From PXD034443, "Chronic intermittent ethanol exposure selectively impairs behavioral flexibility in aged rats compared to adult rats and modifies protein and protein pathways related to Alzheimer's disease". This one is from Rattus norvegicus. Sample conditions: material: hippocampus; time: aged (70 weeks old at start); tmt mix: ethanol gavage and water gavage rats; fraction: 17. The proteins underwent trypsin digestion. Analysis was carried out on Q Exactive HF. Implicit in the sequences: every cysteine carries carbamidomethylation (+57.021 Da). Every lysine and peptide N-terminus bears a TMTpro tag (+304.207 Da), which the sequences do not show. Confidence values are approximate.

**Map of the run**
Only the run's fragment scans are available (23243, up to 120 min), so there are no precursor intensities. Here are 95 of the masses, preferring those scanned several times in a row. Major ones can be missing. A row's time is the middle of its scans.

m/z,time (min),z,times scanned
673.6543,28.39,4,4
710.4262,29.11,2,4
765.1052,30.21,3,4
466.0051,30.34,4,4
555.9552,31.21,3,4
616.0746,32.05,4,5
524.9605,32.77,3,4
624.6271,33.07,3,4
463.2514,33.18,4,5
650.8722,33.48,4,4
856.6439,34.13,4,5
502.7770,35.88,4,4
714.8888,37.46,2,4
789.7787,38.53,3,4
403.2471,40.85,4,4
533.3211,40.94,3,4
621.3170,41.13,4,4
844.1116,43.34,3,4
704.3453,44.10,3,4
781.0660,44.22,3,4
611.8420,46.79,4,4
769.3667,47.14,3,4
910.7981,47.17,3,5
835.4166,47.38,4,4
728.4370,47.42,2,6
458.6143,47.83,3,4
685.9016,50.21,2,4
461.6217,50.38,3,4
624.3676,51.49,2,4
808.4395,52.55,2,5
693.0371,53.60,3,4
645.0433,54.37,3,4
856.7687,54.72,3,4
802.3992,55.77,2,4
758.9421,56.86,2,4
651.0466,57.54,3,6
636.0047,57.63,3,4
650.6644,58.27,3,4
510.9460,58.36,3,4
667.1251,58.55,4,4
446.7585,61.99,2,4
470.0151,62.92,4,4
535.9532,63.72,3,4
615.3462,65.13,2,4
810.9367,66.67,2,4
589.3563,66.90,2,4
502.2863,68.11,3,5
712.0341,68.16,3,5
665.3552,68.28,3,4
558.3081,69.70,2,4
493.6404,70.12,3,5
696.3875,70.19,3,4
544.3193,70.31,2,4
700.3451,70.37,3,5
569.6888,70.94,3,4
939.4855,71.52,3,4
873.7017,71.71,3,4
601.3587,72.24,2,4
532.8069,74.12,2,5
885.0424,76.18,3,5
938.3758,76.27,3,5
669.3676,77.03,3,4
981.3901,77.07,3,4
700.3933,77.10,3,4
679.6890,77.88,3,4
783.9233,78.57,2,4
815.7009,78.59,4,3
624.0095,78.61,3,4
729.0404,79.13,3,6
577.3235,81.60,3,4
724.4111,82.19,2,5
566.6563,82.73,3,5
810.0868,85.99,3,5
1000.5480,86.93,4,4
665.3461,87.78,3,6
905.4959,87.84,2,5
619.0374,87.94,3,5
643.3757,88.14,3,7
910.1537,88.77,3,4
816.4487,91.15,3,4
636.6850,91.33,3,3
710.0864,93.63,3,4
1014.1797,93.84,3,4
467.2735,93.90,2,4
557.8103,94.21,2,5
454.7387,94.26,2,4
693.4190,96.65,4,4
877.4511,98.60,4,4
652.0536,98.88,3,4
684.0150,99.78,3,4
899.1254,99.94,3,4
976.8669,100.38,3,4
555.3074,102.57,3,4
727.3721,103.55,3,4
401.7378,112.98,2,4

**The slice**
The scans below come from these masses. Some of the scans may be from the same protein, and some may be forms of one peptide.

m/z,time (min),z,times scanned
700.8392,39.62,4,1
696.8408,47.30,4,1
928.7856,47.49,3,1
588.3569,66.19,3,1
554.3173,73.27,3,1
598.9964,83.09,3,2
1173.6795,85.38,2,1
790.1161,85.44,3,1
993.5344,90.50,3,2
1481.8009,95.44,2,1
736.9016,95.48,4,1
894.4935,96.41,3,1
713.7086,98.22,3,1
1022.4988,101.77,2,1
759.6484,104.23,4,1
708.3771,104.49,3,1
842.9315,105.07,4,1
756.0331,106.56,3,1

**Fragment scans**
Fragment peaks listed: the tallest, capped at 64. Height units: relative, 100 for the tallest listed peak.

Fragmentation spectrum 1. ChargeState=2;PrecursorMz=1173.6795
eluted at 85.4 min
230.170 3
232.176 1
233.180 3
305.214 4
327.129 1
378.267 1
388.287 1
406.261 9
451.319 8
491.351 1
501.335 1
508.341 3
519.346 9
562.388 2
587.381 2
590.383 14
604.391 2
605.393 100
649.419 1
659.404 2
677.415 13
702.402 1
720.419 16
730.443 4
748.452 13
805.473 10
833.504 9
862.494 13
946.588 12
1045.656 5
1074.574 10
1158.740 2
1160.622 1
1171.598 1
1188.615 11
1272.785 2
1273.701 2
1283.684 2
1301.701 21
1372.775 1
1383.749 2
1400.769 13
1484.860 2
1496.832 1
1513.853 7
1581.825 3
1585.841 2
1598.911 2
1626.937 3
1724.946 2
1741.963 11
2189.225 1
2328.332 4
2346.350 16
Matched peaks: 451.319 (y1), 508.341 (y2), 605.393 (y3), 720.419 (y4), 833.504 (y5), 946.588 (y6), 1045.656 (y7), 1158.740 (y8), 1272.785 (y9), 1484.860 (y11), 1598.911 (y13), 406.261 (b1), 519.346 (b2), 590.383 (b3), 677.415 (b4), 748.452 (b5), 805.473 (b6), 862.494 (b7), 1074.574 (b9), 1188.615 (b10), 1301.701 (b11), 1400.769 (b12), 1513.853 (b13), 1626.937 (b14), 1741.963 (b15), 587.381 (y3-H2O), 501.335 (b2-H2O), 659.404 (b4-H2O), 730.443 (b5-H2O), 1171.598 (b10-NH3), 1283.684 (b11-H2O), 1383.749 (b12-NH3), 1496.832 (b13-NH3), 1724.946 (b15-NH3), 378.267 (a1), 491.351 (a2), 562.388 (a3), 649.419 (a4), 1160.622 (a10), 1273.701 (a11), 1372.775 (a12), 2346.350 (p), 327.129 (int PDN), 305.214 (cleaved tag)
Suggested sequence: TLASAGGPDNLVLLDPGK
Probability correct: 0.99
Protein: Alpha-adducin (Add1, Q63028)

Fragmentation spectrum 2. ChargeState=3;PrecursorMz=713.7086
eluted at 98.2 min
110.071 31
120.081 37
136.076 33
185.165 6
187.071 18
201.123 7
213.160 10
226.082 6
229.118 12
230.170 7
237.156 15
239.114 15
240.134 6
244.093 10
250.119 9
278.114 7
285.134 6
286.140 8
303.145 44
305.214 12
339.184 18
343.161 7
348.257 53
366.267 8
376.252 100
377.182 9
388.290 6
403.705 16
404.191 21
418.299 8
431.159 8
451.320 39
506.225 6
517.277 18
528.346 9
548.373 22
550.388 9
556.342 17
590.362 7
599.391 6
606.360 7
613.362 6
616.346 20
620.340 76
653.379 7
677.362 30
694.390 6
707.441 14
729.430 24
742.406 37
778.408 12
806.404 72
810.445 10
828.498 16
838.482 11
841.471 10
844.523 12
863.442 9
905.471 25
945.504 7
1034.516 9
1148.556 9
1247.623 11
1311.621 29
Matched peaks: 303.145 (y2), 404.191 (y3), 517.277 (y4), 616.346 (y5), 729.430 (y6), 828.498 (y7), 376.252 (b1), 620.340 (b3), 677.362 (b4), 806.404 (b5), 905.471 (b6), 1034.516 (b7), 1148.556 (b8), 1311.621 (b9), 285.134 (y2-H2O), 556.342 (b3-CH4SO), 613.362 (b4-CH4SO), 742.406 (b5-CH4SO), 841.471 (b6-CH4SO), 1247.623 (b9-CH4SO), 348.257 (a1), 778.408 (a5), 185.165 (int VI-CO), 187.071 (int GE), 201.123 (int EV-CO), 213.160 (int VI), 226.082 (int EN-H2O), 229.118 (int EV), 239.114 (int TH), 244.093 (int EN), 250.119 (int NY-CO), 278.114 (int NY), 286.140 (int GEV), 343.161 (int VEN), 377.182 (int NYV), 431.159 (int PM[+15.9949]GE), 506.225 (int VENY), 110.071 (immonium H), 120.081 (immonium F), 136.076 (immonium Y), 305.214 (cleaved tag)
Suggested sequence: APM[+15.9949]GEVENYVIVLTHF
Probability correct: 0.90
Lower-ranked matches: AP[+15.9949]MGEVENYVIVLTHF [0.10]
Protein: Tenascin-R (Tnr, Q05546)

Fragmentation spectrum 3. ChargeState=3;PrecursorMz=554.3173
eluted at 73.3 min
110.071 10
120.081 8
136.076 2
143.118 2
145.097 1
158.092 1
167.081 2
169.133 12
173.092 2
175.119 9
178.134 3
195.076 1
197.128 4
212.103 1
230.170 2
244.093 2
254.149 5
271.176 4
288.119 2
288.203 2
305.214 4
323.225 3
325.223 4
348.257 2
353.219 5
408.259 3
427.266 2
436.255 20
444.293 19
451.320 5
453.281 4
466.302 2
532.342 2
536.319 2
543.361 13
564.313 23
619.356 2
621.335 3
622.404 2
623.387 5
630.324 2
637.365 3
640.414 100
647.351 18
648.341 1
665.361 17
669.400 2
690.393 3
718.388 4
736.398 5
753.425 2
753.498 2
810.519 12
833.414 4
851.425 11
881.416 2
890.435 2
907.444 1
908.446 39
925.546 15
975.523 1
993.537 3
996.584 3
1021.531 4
Matched peaks: 175.119 (y1), 288.203 (y2), 444.293 (y4), 543.361 (y5), 640.414 (y6), 753.498 (y7), 810.519 (y8), 925.546 (y9), 996.584 (y10), 436.255 (b1), 564.313 (b2), 665.361 (b3), 736.398 (b4), 851.425 (b5), 908.446 (b6), 1021.531 (b7), 158.092 (y1-NH3), 271.176 (y2-NH3), 427.266 (y4-NH3), 623.387 (y6-NH3), 647.351 (b3-H2O), 718.388 (b4-H2O), 833.414 (b5-H2O), 890.435 (b6-H2O), 408.259 (a1), 536.319 (a2), 637.365 (a3), 993.537 (a7), 145.097 (int TA-CO), 169.133 (int PV-CO), 173.092 (int TA), 197.128 (int PV), 244.093 (int ADG), 254.149 (int PVG), 288.119 (int TAD), 353.219 (int PVGV), 466.302 (int PVGVL), 305.214 (cleaved tag)
Suggested sequence: MQTADGLPVGVLR
Probability correct: 0.99
Protein: La ribonucleoprotein domain family, member 6 (Predicted) (Larp6, A6J549)

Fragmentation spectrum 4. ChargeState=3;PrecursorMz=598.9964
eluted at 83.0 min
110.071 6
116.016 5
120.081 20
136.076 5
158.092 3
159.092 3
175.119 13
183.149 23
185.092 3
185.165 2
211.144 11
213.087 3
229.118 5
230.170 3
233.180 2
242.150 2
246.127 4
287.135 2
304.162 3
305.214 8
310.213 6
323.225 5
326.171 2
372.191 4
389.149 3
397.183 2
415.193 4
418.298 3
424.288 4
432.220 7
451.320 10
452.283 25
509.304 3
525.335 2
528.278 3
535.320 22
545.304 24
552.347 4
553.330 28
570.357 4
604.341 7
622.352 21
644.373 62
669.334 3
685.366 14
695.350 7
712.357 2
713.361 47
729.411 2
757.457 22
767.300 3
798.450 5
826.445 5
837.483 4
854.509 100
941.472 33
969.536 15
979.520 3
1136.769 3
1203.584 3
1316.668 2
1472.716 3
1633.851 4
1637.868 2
Matched peaks: 175.119 (y1), 304.162 (y2), 432.220 (y3), 545.304 (y4), 644.373 (y5), 757.457 (y6), 854.509 (y7), 969.536 (y8), 452.283 (b1), 553.330 (b2), 713.361 (b3), 826.445 (b4), 941.472 (b5), 158.092 (y1-NH3), 287.135 (y2-NH3), 415.193 (y3-NH3), 528.278 (y4-NH3), 837.483 (y7-NH3), 535.320 (b2-H2O), 695.350 (b3-H2O), 424.288 (a1), 525.335 (a2), 685.366 (a3), 798.450 (a4), 183.149 (int PI-CO), 185.092 (int DP-CO), 211.144 (int PI), 213.087 (int DP), 229.118 (int ID), 242.150 (int LQ), 310.213 (int PIV), 326.171 (int IDP), 389.149 (int CID), 120.081 (immonium F), 305.214 (cleaved tag)
Suggested sequence: FTCIDPIVLQER
Probability correct: 0.99
Protein: 1-phosphatidylinositol 3-phosphate 5-kinase (Pikfyve, A0A8I5YBG1)

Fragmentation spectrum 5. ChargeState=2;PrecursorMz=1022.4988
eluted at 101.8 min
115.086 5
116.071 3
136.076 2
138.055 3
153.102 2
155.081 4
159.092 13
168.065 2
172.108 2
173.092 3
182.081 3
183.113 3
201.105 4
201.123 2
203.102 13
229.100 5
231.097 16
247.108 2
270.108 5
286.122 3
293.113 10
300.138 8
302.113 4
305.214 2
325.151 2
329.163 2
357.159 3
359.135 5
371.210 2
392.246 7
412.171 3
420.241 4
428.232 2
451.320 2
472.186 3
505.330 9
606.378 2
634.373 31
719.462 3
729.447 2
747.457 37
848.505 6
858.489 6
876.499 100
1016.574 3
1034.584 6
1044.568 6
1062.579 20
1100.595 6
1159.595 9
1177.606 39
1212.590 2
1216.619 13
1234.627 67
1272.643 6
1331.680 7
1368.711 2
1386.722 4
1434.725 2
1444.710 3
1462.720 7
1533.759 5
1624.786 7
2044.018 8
Matched peaks: 182.081 (y1), 412.171 (y3), 392.246 (b1), 505.330 (b2), 634.373 (b3), 747.457 (b4), 876.499 (b5), 1062.579 (b6), 1177.606 (b7), 1234.627 (b8), 1331.680 (b9), 1462.720 (b10), 1533.759 (b11), 293.113 (y2-H2O), 729.447 (b4-H2O), 858.489 (b5-H2O), 1044.568 (b6-H2O), 1159.595 (b7-H2O), 1216.619 (b8-H2O), 1444.710 (b10-H2O), 606.378 (a3), 719.462 (a4), 848.505 (a5), 1034.584 (a6), 1434.725 (a10), 155.081 (int GP), 183.113 (int VT-H2O), 201.105 (int PM-CO), 201.123 (int VT), 203.102 (int TE-CO), 229.100 (int PM), 231.097 (int TE), 270.108 (int DGP), 286.122 (int GPM), 300.138 (int PMA), 302.113 (int WD), 357.159 (int GPMA), 359.135 (int WDG), 136.076 (immonium Y), 159.092 (immonium W), 305.214 (cleaved tag)
Suggested sequence: SIELEWDGPMAVTEY
Probability correct: 0.99
Protein: Tenascin-R (Tnr, Q05546)

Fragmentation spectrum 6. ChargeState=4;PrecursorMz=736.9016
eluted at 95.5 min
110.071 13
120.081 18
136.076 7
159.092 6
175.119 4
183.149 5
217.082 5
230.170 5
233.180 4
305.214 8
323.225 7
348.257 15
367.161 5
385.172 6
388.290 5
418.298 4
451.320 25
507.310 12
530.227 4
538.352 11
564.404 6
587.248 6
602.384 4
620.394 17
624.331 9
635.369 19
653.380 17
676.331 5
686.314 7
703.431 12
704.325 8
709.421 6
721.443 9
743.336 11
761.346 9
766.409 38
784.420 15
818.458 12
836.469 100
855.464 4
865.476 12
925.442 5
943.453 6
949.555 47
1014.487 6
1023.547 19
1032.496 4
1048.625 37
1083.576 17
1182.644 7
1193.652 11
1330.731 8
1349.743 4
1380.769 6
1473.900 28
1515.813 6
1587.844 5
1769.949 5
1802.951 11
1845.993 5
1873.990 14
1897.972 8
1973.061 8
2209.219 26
Matched peaks: 451.320 (y1), 538.352 (y2), 635.369 (y3), 766.409 (y4), 865.476 (y5), 1023.547 (y7), 1193.652 (y9), 1349.743 (y11), 507.310 (b2), 620.394 (b3), 721.443 (b4), 836.469 (b5), 949.555 (b6), 1048.625 (b7), 602.384 (b3-H2O), 703.431 (b4-H2O), 818.458 (b5-H2O), 217.082 (int TD), 385.172 (int PGTE), 136.076 (immonium Y), 305.214 (cleaved tag)
Suggested sequence: TTLTDLVPGTEYGVGISAVMN[-17.0265]SK
Probability correct: 0.75
Protein: Tenascin-R (Tnr, Q05546), if the peptide is right

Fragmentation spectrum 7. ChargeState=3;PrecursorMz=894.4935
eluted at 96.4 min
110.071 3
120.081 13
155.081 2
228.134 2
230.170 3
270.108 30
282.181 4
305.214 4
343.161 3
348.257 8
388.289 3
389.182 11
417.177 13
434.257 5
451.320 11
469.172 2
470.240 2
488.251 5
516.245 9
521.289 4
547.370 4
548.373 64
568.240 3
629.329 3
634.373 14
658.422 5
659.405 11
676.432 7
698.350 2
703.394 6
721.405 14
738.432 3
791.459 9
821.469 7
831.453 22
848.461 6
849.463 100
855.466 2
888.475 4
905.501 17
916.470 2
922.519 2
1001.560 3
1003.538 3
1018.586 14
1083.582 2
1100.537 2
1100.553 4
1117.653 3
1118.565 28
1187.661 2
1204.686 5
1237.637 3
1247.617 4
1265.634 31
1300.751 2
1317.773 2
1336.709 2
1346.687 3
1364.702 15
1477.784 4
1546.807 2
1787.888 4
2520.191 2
Matched peaks: 451.320 (y1), 548.373 (y2), 676.432 (y3), 791.459 (y4), 905.501 (y5), 1018.586 (y6), 1117.653 (y7), 1204.686 (y8), 1317.773 (y9), 434.257 (b1), 521.289 (b2), 634.373 (b3), 721.405 (b4), 849.463 (b5), 1003.538 (b7), 1118.565 (b8), 1265.634 (b9), 1364.702 (b10), 1477.784 (b11), 658.422 (y3-H2O), 659.405 (y3-NH3), 1001.560 (y6-NH3), 1187.661 (y8-NH3), 1300.751 (y9-NH3), 703.394 (b4-H2O), 831.453 (b5-H2O), 1100.553 (b8-H2O), 1247.617 (b9-H2O), 1346.687 (b10-H2O), 1546.807 (b12-H2O), 821.469 (a5), 1237.637 (a9), 1336.709 (a10), 155.081 (int PG), 228.134 (int LN), 270.108 (int PGD), 343.161 (int LND), 417.177 (int PGDF), 516.245 (int PGDFV), 629.329 (int PGDFVL), 120.081 (immonium F), 305.214 (cleaved tag)
Suggested sequence: ESLSQPGDFVLSVLNDQPK
Probability correct: 0.99
Protein: Tyrosine-protein phosphatase non-receptor type 6 (Ptpn6, P81718)

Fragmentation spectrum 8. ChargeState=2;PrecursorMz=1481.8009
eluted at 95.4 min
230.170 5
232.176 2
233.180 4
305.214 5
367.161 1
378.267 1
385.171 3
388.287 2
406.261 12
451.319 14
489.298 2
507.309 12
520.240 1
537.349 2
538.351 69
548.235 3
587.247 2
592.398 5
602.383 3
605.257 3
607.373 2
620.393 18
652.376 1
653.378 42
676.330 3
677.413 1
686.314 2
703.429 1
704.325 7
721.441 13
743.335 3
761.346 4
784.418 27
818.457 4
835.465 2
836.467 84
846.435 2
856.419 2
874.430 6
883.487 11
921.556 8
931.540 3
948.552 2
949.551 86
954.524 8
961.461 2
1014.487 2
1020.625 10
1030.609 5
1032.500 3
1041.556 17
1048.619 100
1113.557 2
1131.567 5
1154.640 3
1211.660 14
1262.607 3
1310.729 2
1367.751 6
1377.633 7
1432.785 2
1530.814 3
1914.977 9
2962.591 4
Matched peaks: 451.319 (y1), 538.351 (y2), 653.378 (y3), 784.418 (y4), 883.487 (y5), 954.524 (y6), 1041.556 (y7), 1154.640 (y8), 1211.660 (y9), 1310.729 (y10), 1367.751 (y11), 1530.814 (y12), 1914.977 (y16), 406.261 (b1), 507.309 (b2), 620.393 (b3), 721.441 (b4), 836.467 (b5), 949.551 (b6), 1048.619 (b7), 1432.785 (b11), 489.298 (b2-H2O), 602.383 (b3-H2O), 703.429 (b4-H2O), 818.457 (b5-H2O), 931.540 (b6-H2O), 1030.609 (b7-H2O), 378.267 (a1), 592.398 (a3), 921.556 (a6), 1020.625 (a7), 2962.591 (p), 385.171 (int PGTE), 548.235 (int PGTEY), 605.257 (int PGTEYG), 305.214 (cleaved tag)
Suggested sequence: TTLTDLVPGTEYGVGISAVMN[+0.9840]SK
Probability correct: 0.99
Protein: Tenascin-R (Tnr, Q05546)

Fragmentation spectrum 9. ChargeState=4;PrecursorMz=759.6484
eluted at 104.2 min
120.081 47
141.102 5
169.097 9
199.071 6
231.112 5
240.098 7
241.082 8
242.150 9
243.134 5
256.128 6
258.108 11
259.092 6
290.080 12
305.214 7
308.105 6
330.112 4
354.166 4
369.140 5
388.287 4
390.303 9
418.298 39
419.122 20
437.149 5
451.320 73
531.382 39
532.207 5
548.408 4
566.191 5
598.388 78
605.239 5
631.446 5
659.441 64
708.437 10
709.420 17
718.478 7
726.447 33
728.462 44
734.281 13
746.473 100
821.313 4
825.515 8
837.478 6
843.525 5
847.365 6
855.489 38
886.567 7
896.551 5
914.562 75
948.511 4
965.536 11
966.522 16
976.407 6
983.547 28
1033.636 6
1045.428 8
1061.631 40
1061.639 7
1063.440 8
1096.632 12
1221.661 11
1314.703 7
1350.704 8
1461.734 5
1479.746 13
Matched peaks: 451.320 (y1), 598.388 (y2), 726.447 (y3), 855.489 (y4), 983.547 (y5), 1096.632 (y6), 1314.703 (y8), 418.298 (b1), 531.382 (b2), 659.441 (b3), 746.473 (b4), 843.525 (b5), 914.562 (b6), 1061.631 (b7), 1221.661 (b8), 1350.704 (b9), 1479.746 (b10), 708.437 (y3-H2O), 709.420 (y3-NH3), 837.478 (y4-H2O), 965.536 (y5-H2O), 966.522 (y5-NH3), 728.462 (b4-H2O), 825.515 (b5-H2O), 896.551 (b6-H2O), 1461.734 (b10-H2O), 390.303 (a1), 631.446 (a3), 718.478 (a4), 886.567 (a6), 1033.636 (a7), 141.102 (int PA-CO), 169.097 (int PA), 240.098 (int QE-H2O), 241.082 (int EE-H2O), 242.150 (int LQ), 243.134 (int EL), 256.128 (int SPA), 258.108 (int QE), 259.092 (int EE), 290.080 (int CE), 308.105 (int FC), 419.122 (int CEE), 437.149 (int FCE), 532.207 (int CEEL), 566.191 (int FCEE), 605.239 (int PAFCE), 734.281 (int PAFCEE), 120.081 (immonium F), 305.214 (cleaved tag)
Suggested sequence: ILQSPAFCEELESMIQEQFK
Probability correct: 0.99
Protein: Alpha-adducin (Add1, Q63028)

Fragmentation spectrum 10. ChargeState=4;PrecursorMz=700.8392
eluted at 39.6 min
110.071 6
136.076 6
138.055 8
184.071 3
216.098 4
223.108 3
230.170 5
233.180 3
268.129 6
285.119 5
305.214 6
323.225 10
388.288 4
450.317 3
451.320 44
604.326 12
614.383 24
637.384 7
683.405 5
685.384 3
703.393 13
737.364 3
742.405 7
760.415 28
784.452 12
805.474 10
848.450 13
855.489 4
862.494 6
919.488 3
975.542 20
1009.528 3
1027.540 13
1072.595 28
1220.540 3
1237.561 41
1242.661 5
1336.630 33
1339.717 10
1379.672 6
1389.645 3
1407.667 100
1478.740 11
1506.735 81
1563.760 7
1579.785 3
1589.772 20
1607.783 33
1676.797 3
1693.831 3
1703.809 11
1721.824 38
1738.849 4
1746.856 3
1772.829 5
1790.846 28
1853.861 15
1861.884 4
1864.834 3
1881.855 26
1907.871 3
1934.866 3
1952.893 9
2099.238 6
Matched peaks: 451.320 (y1), 614.383 (y2), 848.450 (y4), 919.488 (y5), 1907.871 (y14), 737.364 (b4), 1237.561 (b8), 1336.630 (b9), 1407.667 (b10), 1506.735 (b11), 1607.783 (b12), 1721.824 (b13), 1881.855 (b14), 1952.893 (b15), 683.405 (y3-H2O), 784.452 (y4-CH4SO), 855.489 (y5-CH4SO), 604.326 (b3-H2O), 1220.540 (b8-NH3), 1389.645 (b10-H2O), 1589.772 (b12-H2O), 1703.809 (b13-H2O), 1864.834 (b14-NH3), 1934.866 (b15-H2O), 1379.672 (a10), 1478.740 (a11), 1579.785 (a12), 1693.831 (a13), 1853.861 (a14), 216.098 (int TN), 136.076 (immonium Y), 305.214 (cleaved tag)
Suggested sequence: STEDRDNDVAVTNCAM[+15.9949]SYK
Probability correct: 0.99
Protein: Tenascin-R (Tnr, Q05546)

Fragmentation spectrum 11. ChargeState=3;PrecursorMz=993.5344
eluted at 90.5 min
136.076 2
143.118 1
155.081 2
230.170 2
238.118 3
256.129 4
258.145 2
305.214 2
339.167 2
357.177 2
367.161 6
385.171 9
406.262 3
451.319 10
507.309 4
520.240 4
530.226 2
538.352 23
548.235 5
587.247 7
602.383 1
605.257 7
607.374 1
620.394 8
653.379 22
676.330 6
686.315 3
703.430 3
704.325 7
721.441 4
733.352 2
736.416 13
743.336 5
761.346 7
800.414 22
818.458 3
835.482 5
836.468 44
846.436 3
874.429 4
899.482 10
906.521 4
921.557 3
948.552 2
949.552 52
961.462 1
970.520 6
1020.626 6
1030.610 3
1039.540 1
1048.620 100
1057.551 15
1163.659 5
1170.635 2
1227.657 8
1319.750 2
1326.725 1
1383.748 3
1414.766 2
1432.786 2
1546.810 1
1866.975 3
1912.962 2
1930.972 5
Against scan 8, this peptide measures about 15.99 Da heavier. Recurring here: that scan's b4, b5, b6, b7, b11, y1, y2 and y3. Moved by the same mass: that scan's y4 to 800.414, y5 to 899.482, y6 to 970.520, y7 to 1057.551, y8 to 1170.635.
Matched peaks: 451.319 (y1), 538.352 (y2), 653.379 (y3), 800.414 (y4), 899.482 (y5), 970.520 (y6), 1057.551 (y7), 1170.635 (y8), 1227.657 (y9), 1326.725 (y10), 1383.748 (y11), 1546.810 (y12), 1930.972 (y16), 406.262 (b1), 507.309 (b2), 620.394 (b3), 721.441 (b4), 836.468 (b5), 949.552 (b6), 1048.620 (b7), 1432.786 (b11), 736.416 (y4-CH4SO), 835.482 (y5-CH4SO), 906.521 (y6-CH4SO), 1039.540 (y7-H2O), 1163.659 (y9-CH4SO), 1319.750 (y11-CH4SO), 1866.975 (y16-CH4SO), 1912.962 (y16-H2O), 602.383 (b3-H2O), 703.430 (b4-H2O), 818.458 (b5-H2O), 1030.610 (b7-H2O), 1414.766 (b11-H2O), 921.557 (a6), 1020.626 (a7), 155.081 (int PG), 238.118 (int PGT-H2O), 256.129 (int PGT), 258.145 (int GIS), 385.171 (int PGTE), 548.235 (int PGTEY), 605.257 (int PGTEYG), 136.076 (immonium Y), 305.214 (cleaved tag)
Suggested sequence: TTLTDLVPGTEYGVGISAVM[+15.9949]N[+0.9840]SK
Probability correct: 0.99
Protein: Tenascin-R (Tnr, Q05546)

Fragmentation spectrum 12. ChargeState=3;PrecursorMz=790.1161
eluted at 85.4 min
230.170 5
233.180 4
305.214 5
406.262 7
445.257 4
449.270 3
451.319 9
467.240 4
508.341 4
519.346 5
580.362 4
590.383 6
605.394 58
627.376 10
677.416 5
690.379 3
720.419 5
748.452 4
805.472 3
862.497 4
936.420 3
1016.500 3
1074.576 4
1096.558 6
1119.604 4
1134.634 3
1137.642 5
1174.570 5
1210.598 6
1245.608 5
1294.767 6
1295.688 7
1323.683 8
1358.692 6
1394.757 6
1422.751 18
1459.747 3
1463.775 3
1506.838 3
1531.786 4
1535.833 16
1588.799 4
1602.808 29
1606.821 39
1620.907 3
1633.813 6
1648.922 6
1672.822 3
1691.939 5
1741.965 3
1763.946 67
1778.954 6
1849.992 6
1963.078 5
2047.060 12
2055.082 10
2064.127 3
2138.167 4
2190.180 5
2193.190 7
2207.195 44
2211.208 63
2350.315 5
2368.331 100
Against scan 1, the neutral mass is about 21.98 Da heavier. Recurring here: that scan's b4, b5, b6, b7, y1, y2, y3 and y4. Moved by the same mass: that scan's b9 to 1096.558, b10 to 1210.598, b11 to 1323.683, b12 to 1422.751, b13 to 1535.833.
Matched peaks: 451.319 (y1), 508.341 (y2), 605.394 (y3), 720.419 (y4), 1506.838 (y11), 1691.939 (y14), 1778.954 (y15), 1849.992 (y16), 1963.078 (y17), 406.262 (b1), 519.346 (b2), 590.383 (b3), 677.416 (b4), 748.452 (b5), 805.472 (b6), 862.497 (b7), 1096.558 (b9), 1210.598 (b10), 1323.683 (b11), 1422.751 (b12), 1535.833 (b13), 1648.922 (b14), 1763.946 (b15), 1295.688 (a11), 1394.757 (a12), 2368.331 (p), 305.214 (cleaved tag)
Suggested sequence: TLASAGGPDNLVLLDPGK, carrying a sodium ion in place of a proton (+21.982 Da) at an undetermined site
Probability correct: 0.90
Protein: Alpha-adducin (Add1, Q63028)

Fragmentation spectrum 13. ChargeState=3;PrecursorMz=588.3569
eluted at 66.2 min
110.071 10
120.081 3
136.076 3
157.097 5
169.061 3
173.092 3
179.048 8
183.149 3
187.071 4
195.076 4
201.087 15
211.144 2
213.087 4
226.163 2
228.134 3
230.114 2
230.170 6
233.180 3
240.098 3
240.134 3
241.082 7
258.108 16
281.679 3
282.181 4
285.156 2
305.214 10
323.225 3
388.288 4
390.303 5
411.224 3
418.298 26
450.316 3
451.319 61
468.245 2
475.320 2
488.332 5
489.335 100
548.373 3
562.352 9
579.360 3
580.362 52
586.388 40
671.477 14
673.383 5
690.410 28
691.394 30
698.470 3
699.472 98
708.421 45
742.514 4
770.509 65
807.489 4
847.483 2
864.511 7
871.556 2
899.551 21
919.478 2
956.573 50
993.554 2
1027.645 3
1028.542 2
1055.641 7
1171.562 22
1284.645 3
Matched peaks: 451.319 (y1), 226.163 (y1++), 580.362 (y2), 708.421 (y3), 807.489 (y4), 864.511 (y5), 993.554 (y6), 673.383 (y10++), 418.298 (b1), 489.335 (b2), 586.388 (b3), 699.472 (b4), 770.509 (b5), 899.551 (b6), 956.573 (b7), 1055.641 (b8), 562.352 (y2-H2O), 281.679 (y2-H2O++), 690.410 (y3-H2O), 691.394 (y3-NH3), 847.483 (y5-NH3), 390.303 (a1), 671.477 (a4), 742.514 (a5), 871.556 (a6), 1027.645 (a8), 157.097 (int GV), 169.061 (int EG-H2O), 173.092 (int AE-CO), 183.149 (int PL-CO), 187.071 (int EG), 201.087 (int AE), 211.144 (int PL), 228.134 (int VQ), 230.114 (int QE-CO), 240.098 (int QE-H2O), 258.108 (int QE), 282.181 (int APL), 285.156 (int GVQ), 411.224 (int PLAE), 468.245 (int PLAEG), 305.214 (cleaved tag)
Suggested sequence: LAPLAEGVQEK
Probability correct: 0.99
Protein: Apolipoprotein A-IV (Apoa4, P02651)

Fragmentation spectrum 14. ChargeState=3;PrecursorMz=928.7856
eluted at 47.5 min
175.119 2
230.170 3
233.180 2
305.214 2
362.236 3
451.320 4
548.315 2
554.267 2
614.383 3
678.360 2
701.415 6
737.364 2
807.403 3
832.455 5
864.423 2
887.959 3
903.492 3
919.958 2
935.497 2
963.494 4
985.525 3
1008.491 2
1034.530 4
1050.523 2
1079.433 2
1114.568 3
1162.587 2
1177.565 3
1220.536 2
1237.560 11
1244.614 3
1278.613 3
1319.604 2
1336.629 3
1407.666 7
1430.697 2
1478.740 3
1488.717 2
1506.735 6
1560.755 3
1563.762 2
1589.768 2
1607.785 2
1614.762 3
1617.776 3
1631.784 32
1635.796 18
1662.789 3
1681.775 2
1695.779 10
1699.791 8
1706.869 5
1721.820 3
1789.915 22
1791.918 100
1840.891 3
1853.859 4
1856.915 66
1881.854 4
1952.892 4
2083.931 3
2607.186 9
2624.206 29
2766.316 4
Relative to scan 10, this peptide measures about 15.99 Da lighter. Recurring here: that scan's b10, b11, b12, b13, b14, b15, y1 and y2. Moved by the same mass: that scan's y4 to 832.455, y5 to 903.492.
Matched peaks: 451.320 (y1), 614.383 (y2), 701.415 (y3), 832.455 (y4), 903.492 (y5), 1177.565 (y7), 1278.613 (y8), 737.364 (b4), 1008.491 (b6), 1237.560 (b8), 1336.629 (b9), 1407.666 (b10), 1506.735 (b11), 1607.785 (b12), 1721.820 (b13), 1881.854 (b14), 1952.892 (b15), 2083.931 (b16), 1430.697 (y10-H2O), 1220.536 (b8-NH3), 1319.604 (b9-NH3), 1488.717 (b11-H2O), 1589.768 (b12-H2O), 1478.740 (a11), 1853.859 (a14), 305.214 (cleaved tag)
Suggested sequence: STEDRDNDVAVTNCAMSYK
Probability correct: 0.99
Protein: Tenascin-R (Tnr, Q05546)

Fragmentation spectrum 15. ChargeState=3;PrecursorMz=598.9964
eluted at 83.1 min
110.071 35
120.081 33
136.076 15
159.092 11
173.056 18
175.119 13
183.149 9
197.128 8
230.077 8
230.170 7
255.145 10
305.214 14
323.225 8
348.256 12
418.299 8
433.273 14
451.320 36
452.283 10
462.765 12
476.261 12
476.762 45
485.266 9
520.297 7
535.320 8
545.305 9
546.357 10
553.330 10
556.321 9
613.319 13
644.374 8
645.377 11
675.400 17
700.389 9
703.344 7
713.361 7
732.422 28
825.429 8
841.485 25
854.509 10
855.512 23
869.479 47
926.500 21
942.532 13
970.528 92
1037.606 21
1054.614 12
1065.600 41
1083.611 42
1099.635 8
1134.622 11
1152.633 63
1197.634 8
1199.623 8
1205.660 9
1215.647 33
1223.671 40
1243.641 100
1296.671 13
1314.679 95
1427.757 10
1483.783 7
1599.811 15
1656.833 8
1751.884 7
Same precursor as scan 4 and at about the same time. The peaks in common include scan 4's b1, b2, b3, y1, y4, y5 and y7.
Matched peaks: 175.119 (y1), 545.305 (y4), 644.374 (y5), 854.509 (y7), 452.283 (b1), 553.330 (b2), 713.361 (b3), 476.762 (y8-NH3++), 1065.600 (y9-NH3), 613.319 (y10-NH3++), 535.320 (b2-H2O), 120.081 (immonium F), 305.214 (cleaved tag)
Suggested sequence: FTCIDPIVLQER
Probability correct: 0.99
Protein: 1-phosphatidylinositol 3-phosphate 5-kinase (Pikfyve, A0A8I5YBG1)

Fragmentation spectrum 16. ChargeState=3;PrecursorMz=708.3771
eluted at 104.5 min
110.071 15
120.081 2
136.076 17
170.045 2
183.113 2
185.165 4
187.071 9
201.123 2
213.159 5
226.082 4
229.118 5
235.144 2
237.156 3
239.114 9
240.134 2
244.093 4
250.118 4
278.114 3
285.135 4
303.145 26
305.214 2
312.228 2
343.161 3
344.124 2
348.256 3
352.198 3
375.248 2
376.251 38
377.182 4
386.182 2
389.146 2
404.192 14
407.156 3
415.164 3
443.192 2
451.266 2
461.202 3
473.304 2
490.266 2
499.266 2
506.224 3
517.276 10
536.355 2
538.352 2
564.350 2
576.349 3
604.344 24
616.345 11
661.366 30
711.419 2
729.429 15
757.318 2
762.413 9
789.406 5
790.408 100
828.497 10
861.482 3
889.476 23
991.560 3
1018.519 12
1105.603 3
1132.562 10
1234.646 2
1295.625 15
Compared with scan 2, the neutral mass is about 15.99 Da lighter. Recurring here: that scan's b1, y2, y3, y4, y5, y6 and y7. Shifted by that mass: scan 2's b3 to 604.344, b4 to 661.366, b5 to 790.408, b6 to 889.476, b7 to 1018.519.
Matched peaks: 303.145 (y2), 404.192 (y3), 517.276 (y4), 616.345 (y5), 729.429 (y6), 828.497 (y7), 991.560 (y8), 1105.603 (y9), 1234.646 (y10), 376.251 (b1), 473.304 (b2), 604.344 (b3), 661.366 (b4), 790.408 (b5), 889.476 (b6), 1018.519 (b7), 1132.562 (b8), 1295.625 (b9), 285.135 (y2-H2O), 386.182 (y3-H2O), 499.266 (y4-H2O), 711.419 (y6-H2O), 348.256 (a1), 576.349 (a3), 762.413 (a5), 861.482 (a6), 185.165 (int VI-CO), 187.071 (int GE), 201.123 (int EV-CO), 213.159 (int VI), 226.082 (int EN-H2O), 229.118 (int EV), 239.114 (int TH), 244.093 (int EN), 250.118 (int NY-CO), 278.114 (int NY), 312.228 (int VIV), 343.161 (int VEN), 352.198 (int LTH), 377.182 (int NYV), 389.146 (int ENY-H2O), 407.156 (int ENY), 415.164 (int PMGE), 451.266 (int VLTH), 490.266 (int NYVI), 506.224 (int VENY), 110.071 (immonium H), 120.081 (immonium F), 136.076 (immonium Y), 305.214 (cleaved tag)
Suggested sequence: APMGEVENYVIVLTHF
Probability correct: 0.99
Protein: Tenascin-R (Tnr, Q05546)

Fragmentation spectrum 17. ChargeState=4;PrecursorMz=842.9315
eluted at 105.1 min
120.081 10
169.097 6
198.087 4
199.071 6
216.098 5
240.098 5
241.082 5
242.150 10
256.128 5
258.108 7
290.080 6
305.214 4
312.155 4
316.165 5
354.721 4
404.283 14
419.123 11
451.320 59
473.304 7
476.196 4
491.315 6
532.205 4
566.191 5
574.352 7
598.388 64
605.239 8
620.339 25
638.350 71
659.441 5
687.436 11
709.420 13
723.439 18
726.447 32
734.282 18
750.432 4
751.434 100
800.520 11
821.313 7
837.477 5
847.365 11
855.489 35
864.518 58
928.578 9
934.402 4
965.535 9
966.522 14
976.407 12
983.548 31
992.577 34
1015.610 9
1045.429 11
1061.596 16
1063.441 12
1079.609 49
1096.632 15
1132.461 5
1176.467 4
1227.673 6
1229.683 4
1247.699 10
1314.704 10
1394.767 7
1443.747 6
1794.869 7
Compared with scan 9, the neutral mass is about 333.13 Da heavier. Shared peaks include scan 9's y1, y2, y3, y4, y5, y6 and y8. Moved by the same mass: that scan's b1 to 751.434 (b4 here), b2 to 864.518 (b5 here), b3 to 992.577 (b6 here), b4 to 1079.609 (b7 here), b6 to 1247.699 (b9 here).
Matched peaks: 451.320 (y1), 598.388 (y2), 726.447 (y3), 855.489 (y4), 983.548 (y5), 1096.632 (y6), 1227.673 (y7), 1314.704 (y8), 1443.747 (y9), 404.283 (b1), 491.315 (b2), 638.350 (b3), 751.434 (b4), 864.518 (b5), 992.577 (b6), 1079.609 (b7), 1247.699 (b9), 1394.767 (b10), 709.420 (y3-NH3), 837.477 (y4-H2O), 965.535 (y5-H2O), 966.522 (y5-NH3), 473.304 (b2-H2O), 574.352 (b3-CH4SO), 620.339 (b3-H2O), 687.436 (b4-CH4SO), 800.520 (b5-CH4SO), 928.578 (b6-CH4SO), 1015.610 (b7-CH4SO), 1061.596 (b7-H2O), 1229.683 (b9-H2O), 1794.869 (b13-H2O), 723.439 (a4), 169.097 (int PA), 198.087 (int QS-H2O), 216.098 (int QS), 240.098 (int QE-H2O), 242.150 (int LQ), 256.128 (int SPA), 258.108 (int QE), 290.080 (int CE), 316.165 (int PAF), 419.123 (int CEE), 476.196 (int PAFC), 532.205 (int CEEL), 566.191 (int FCEE), 605.239 (int PAFCE), 734.282 (int PAFCEE), 120.081 (immonium F), 305.214 (cleaved tag)
Suggested sequence: VSM[+15.9949]ILQSPAFCEELESMIQEQFK
Probability correct: 0.99
Protein: Alpha-adducin (Add1, Q63028)

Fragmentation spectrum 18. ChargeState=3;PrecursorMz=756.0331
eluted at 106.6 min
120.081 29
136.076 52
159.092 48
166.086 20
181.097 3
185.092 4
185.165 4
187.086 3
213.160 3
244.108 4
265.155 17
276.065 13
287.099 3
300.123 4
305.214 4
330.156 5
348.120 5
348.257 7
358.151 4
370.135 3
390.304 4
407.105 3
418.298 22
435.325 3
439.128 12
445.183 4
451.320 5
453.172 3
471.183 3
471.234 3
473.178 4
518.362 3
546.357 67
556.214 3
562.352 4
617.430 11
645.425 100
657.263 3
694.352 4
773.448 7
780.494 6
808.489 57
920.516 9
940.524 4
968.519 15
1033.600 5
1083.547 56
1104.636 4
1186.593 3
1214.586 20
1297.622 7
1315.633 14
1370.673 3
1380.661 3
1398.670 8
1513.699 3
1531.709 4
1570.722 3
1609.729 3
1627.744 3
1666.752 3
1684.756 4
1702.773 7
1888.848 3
Matched peaks: 166.086 (y1), 265.155 (y2), 418.298 (b1), 546.357 (b2), 645.425 (b3), 808.489 (b4), 968.519 (b5), 1083.547 (b6), 1214.586 (b7), 1315.633 (b8), 1531.709 (b10), 1702.773 (b13), 1888.848 (b14), 1297.622 (b8-H2O), 1398.670 (b9-H2O), 1513.699 (b10-H2O), 1570.722 (b11-H2O), 1627.744 (b12-H2O), 1684.756 (b13-H2O), 390.304 (a1), 518.362 (a2), 617.430 (a3), 780.494 (a4), 940.524 (a5), 1186.593 (a7), 185.165 (int IV-CO), 213.160 (int IV), 244.108 (int GW), 276.065 (int CD), 287.099 (int DGGG), 348.120 (int DMT), 358.151 (int GGGW), 407.105 (int CDM), 439.128 (int YCD), 120.081 (immonium F), 136.076 (immonium Y), 159.092 (immonium W), 305.214 (cleaved tag)
Suggested sequence: LQVYCDMTTDGGGWIVF
Probability correct: 0.99
Protein: Tenascin-R (Tnr, Q05546)

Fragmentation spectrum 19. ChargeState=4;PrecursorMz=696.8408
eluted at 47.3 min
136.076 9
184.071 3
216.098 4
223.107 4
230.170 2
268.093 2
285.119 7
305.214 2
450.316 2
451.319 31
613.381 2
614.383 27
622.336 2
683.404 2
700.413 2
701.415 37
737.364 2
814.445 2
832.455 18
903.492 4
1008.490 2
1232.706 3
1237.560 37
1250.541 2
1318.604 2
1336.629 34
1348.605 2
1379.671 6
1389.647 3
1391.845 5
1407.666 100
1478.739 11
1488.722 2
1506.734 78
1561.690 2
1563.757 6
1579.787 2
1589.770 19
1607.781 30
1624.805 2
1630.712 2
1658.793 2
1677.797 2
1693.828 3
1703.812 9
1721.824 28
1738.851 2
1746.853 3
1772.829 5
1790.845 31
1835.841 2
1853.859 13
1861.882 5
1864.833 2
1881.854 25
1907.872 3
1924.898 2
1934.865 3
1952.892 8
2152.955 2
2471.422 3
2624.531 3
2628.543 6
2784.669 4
Same neutral mass as scan 14, at another charge and at about the same time. Shared peaks include scan 14's b13, b14, b15, y1, y2, y3, y4 and y5.
Matched peaks: 451.319 (y1), 614.383 (y2), 701.415 (y3), 832.455 (y4), 903.492 (y5), 622.336 (b3), 737.364 (b4), 1008.490 (b6), 1237.560 (b8), 1336.629 (b9), 1407.666 (b10), 1506.734 (b11), 1607.781 (b12), 1721.824 (b13), 1881.854 (b14), 1952.892 (b15), 683.404 (y3-H2O), 814.445 (y4-H2O), 1389.647 (b10-H2O), 1488.722 (b11-H2O), 1589.770 (b12-H2O), 1703.812 (b13-H2O), 1864.833 (b14-NH3), 1934.865 (b15-H2O), 2152.955 (b17-H2O), 1379.671 (a10), 1478.739 (a11), 1579.787 (a12), 1693.828 (a13), 1853.859 (a14), 1924.898 (a15), 216.098 (int TN), 136.076 (immonium Y), 305.214 (cleaved tag)
Suggested sequence: STEDRDNDVAVTNCAMSYK
Probability correct: 0.99
Protein: Tenascin-R (Tnr, Q05546)

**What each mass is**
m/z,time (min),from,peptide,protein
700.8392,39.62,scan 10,STEDRDNDVAVTNCAM[+15.9949]SYK,Tnr
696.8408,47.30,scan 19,STEDRDNDVAVTNCAMSYK,Tnr
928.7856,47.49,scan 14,STEDRDNDVAVTNCAMSYK,Tnr
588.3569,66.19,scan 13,LAPLAEGVQEK,Apoa4
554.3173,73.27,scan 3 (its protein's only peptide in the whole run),MQTADGLPVGVLR,Larp6 (rests on one peptide)
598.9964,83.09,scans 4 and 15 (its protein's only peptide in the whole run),FTCIDPIVLQER,Pikfyve (rests on one peptide)
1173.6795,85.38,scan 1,TLASAGGPDNLVLLDPGK,Add1
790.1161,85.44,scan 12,"TLASAGGPDNLVLLDPGK and a sodium ion in place of a proton (+21.982 Da), position not fixed by the fragments",Add1
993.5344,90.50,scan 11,TTLTDLVPGTEYGVGISAVM[+15.9949]N[+0.9840]SK,Tnr
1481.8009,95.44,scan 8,TTLTDLVPGTEYGVGISAVMN[+0.9840]SK,Tnr
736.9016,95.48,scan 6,TTLTDLVPGTEYGVGISAVMN[-17.0265]SK (uncertain),"Tnr, if the peptide is right"
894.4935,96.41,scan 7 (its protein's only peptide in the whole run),ESLSQPGDFVLSVLNDQPK,Ptpn6 (rests on one peptide)
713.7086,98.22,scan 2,APM[+15.9949]GEVENYVIVLTHF (site uncertain),Tnr
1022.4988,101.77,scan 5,SIELEWDGPMAVTEY,Tnr
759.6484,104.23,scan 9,ILQSPAFCEELESMIQEQFK,Add1
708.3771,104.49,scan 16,APMGEVENYVIVLTHF,Tnr
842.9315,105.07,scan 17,VSM[+15.9949]ILQSPAFCEELESMIQEQFK,Add1
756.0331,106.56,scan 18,LQVYCDMTTDGGGWIVF,Tnr

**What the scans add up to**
- Scans 1, 9, 12 and 17: 3 peptides of Alpha-adducin (Add1, Q63028). These scans cover residues 58-80 and 331-348 of its 735 residues.
- Scans 2, 5, 8, 10, 11, 14, 16, 18 and 19: 5 peptides of Tenascin-R (Tnr, Q05546). These scans cover residues 341-355, 650-672, 973-988, 1162-1178 and 1275-1293 of its 1356 residues. Scan 6 may belong here too.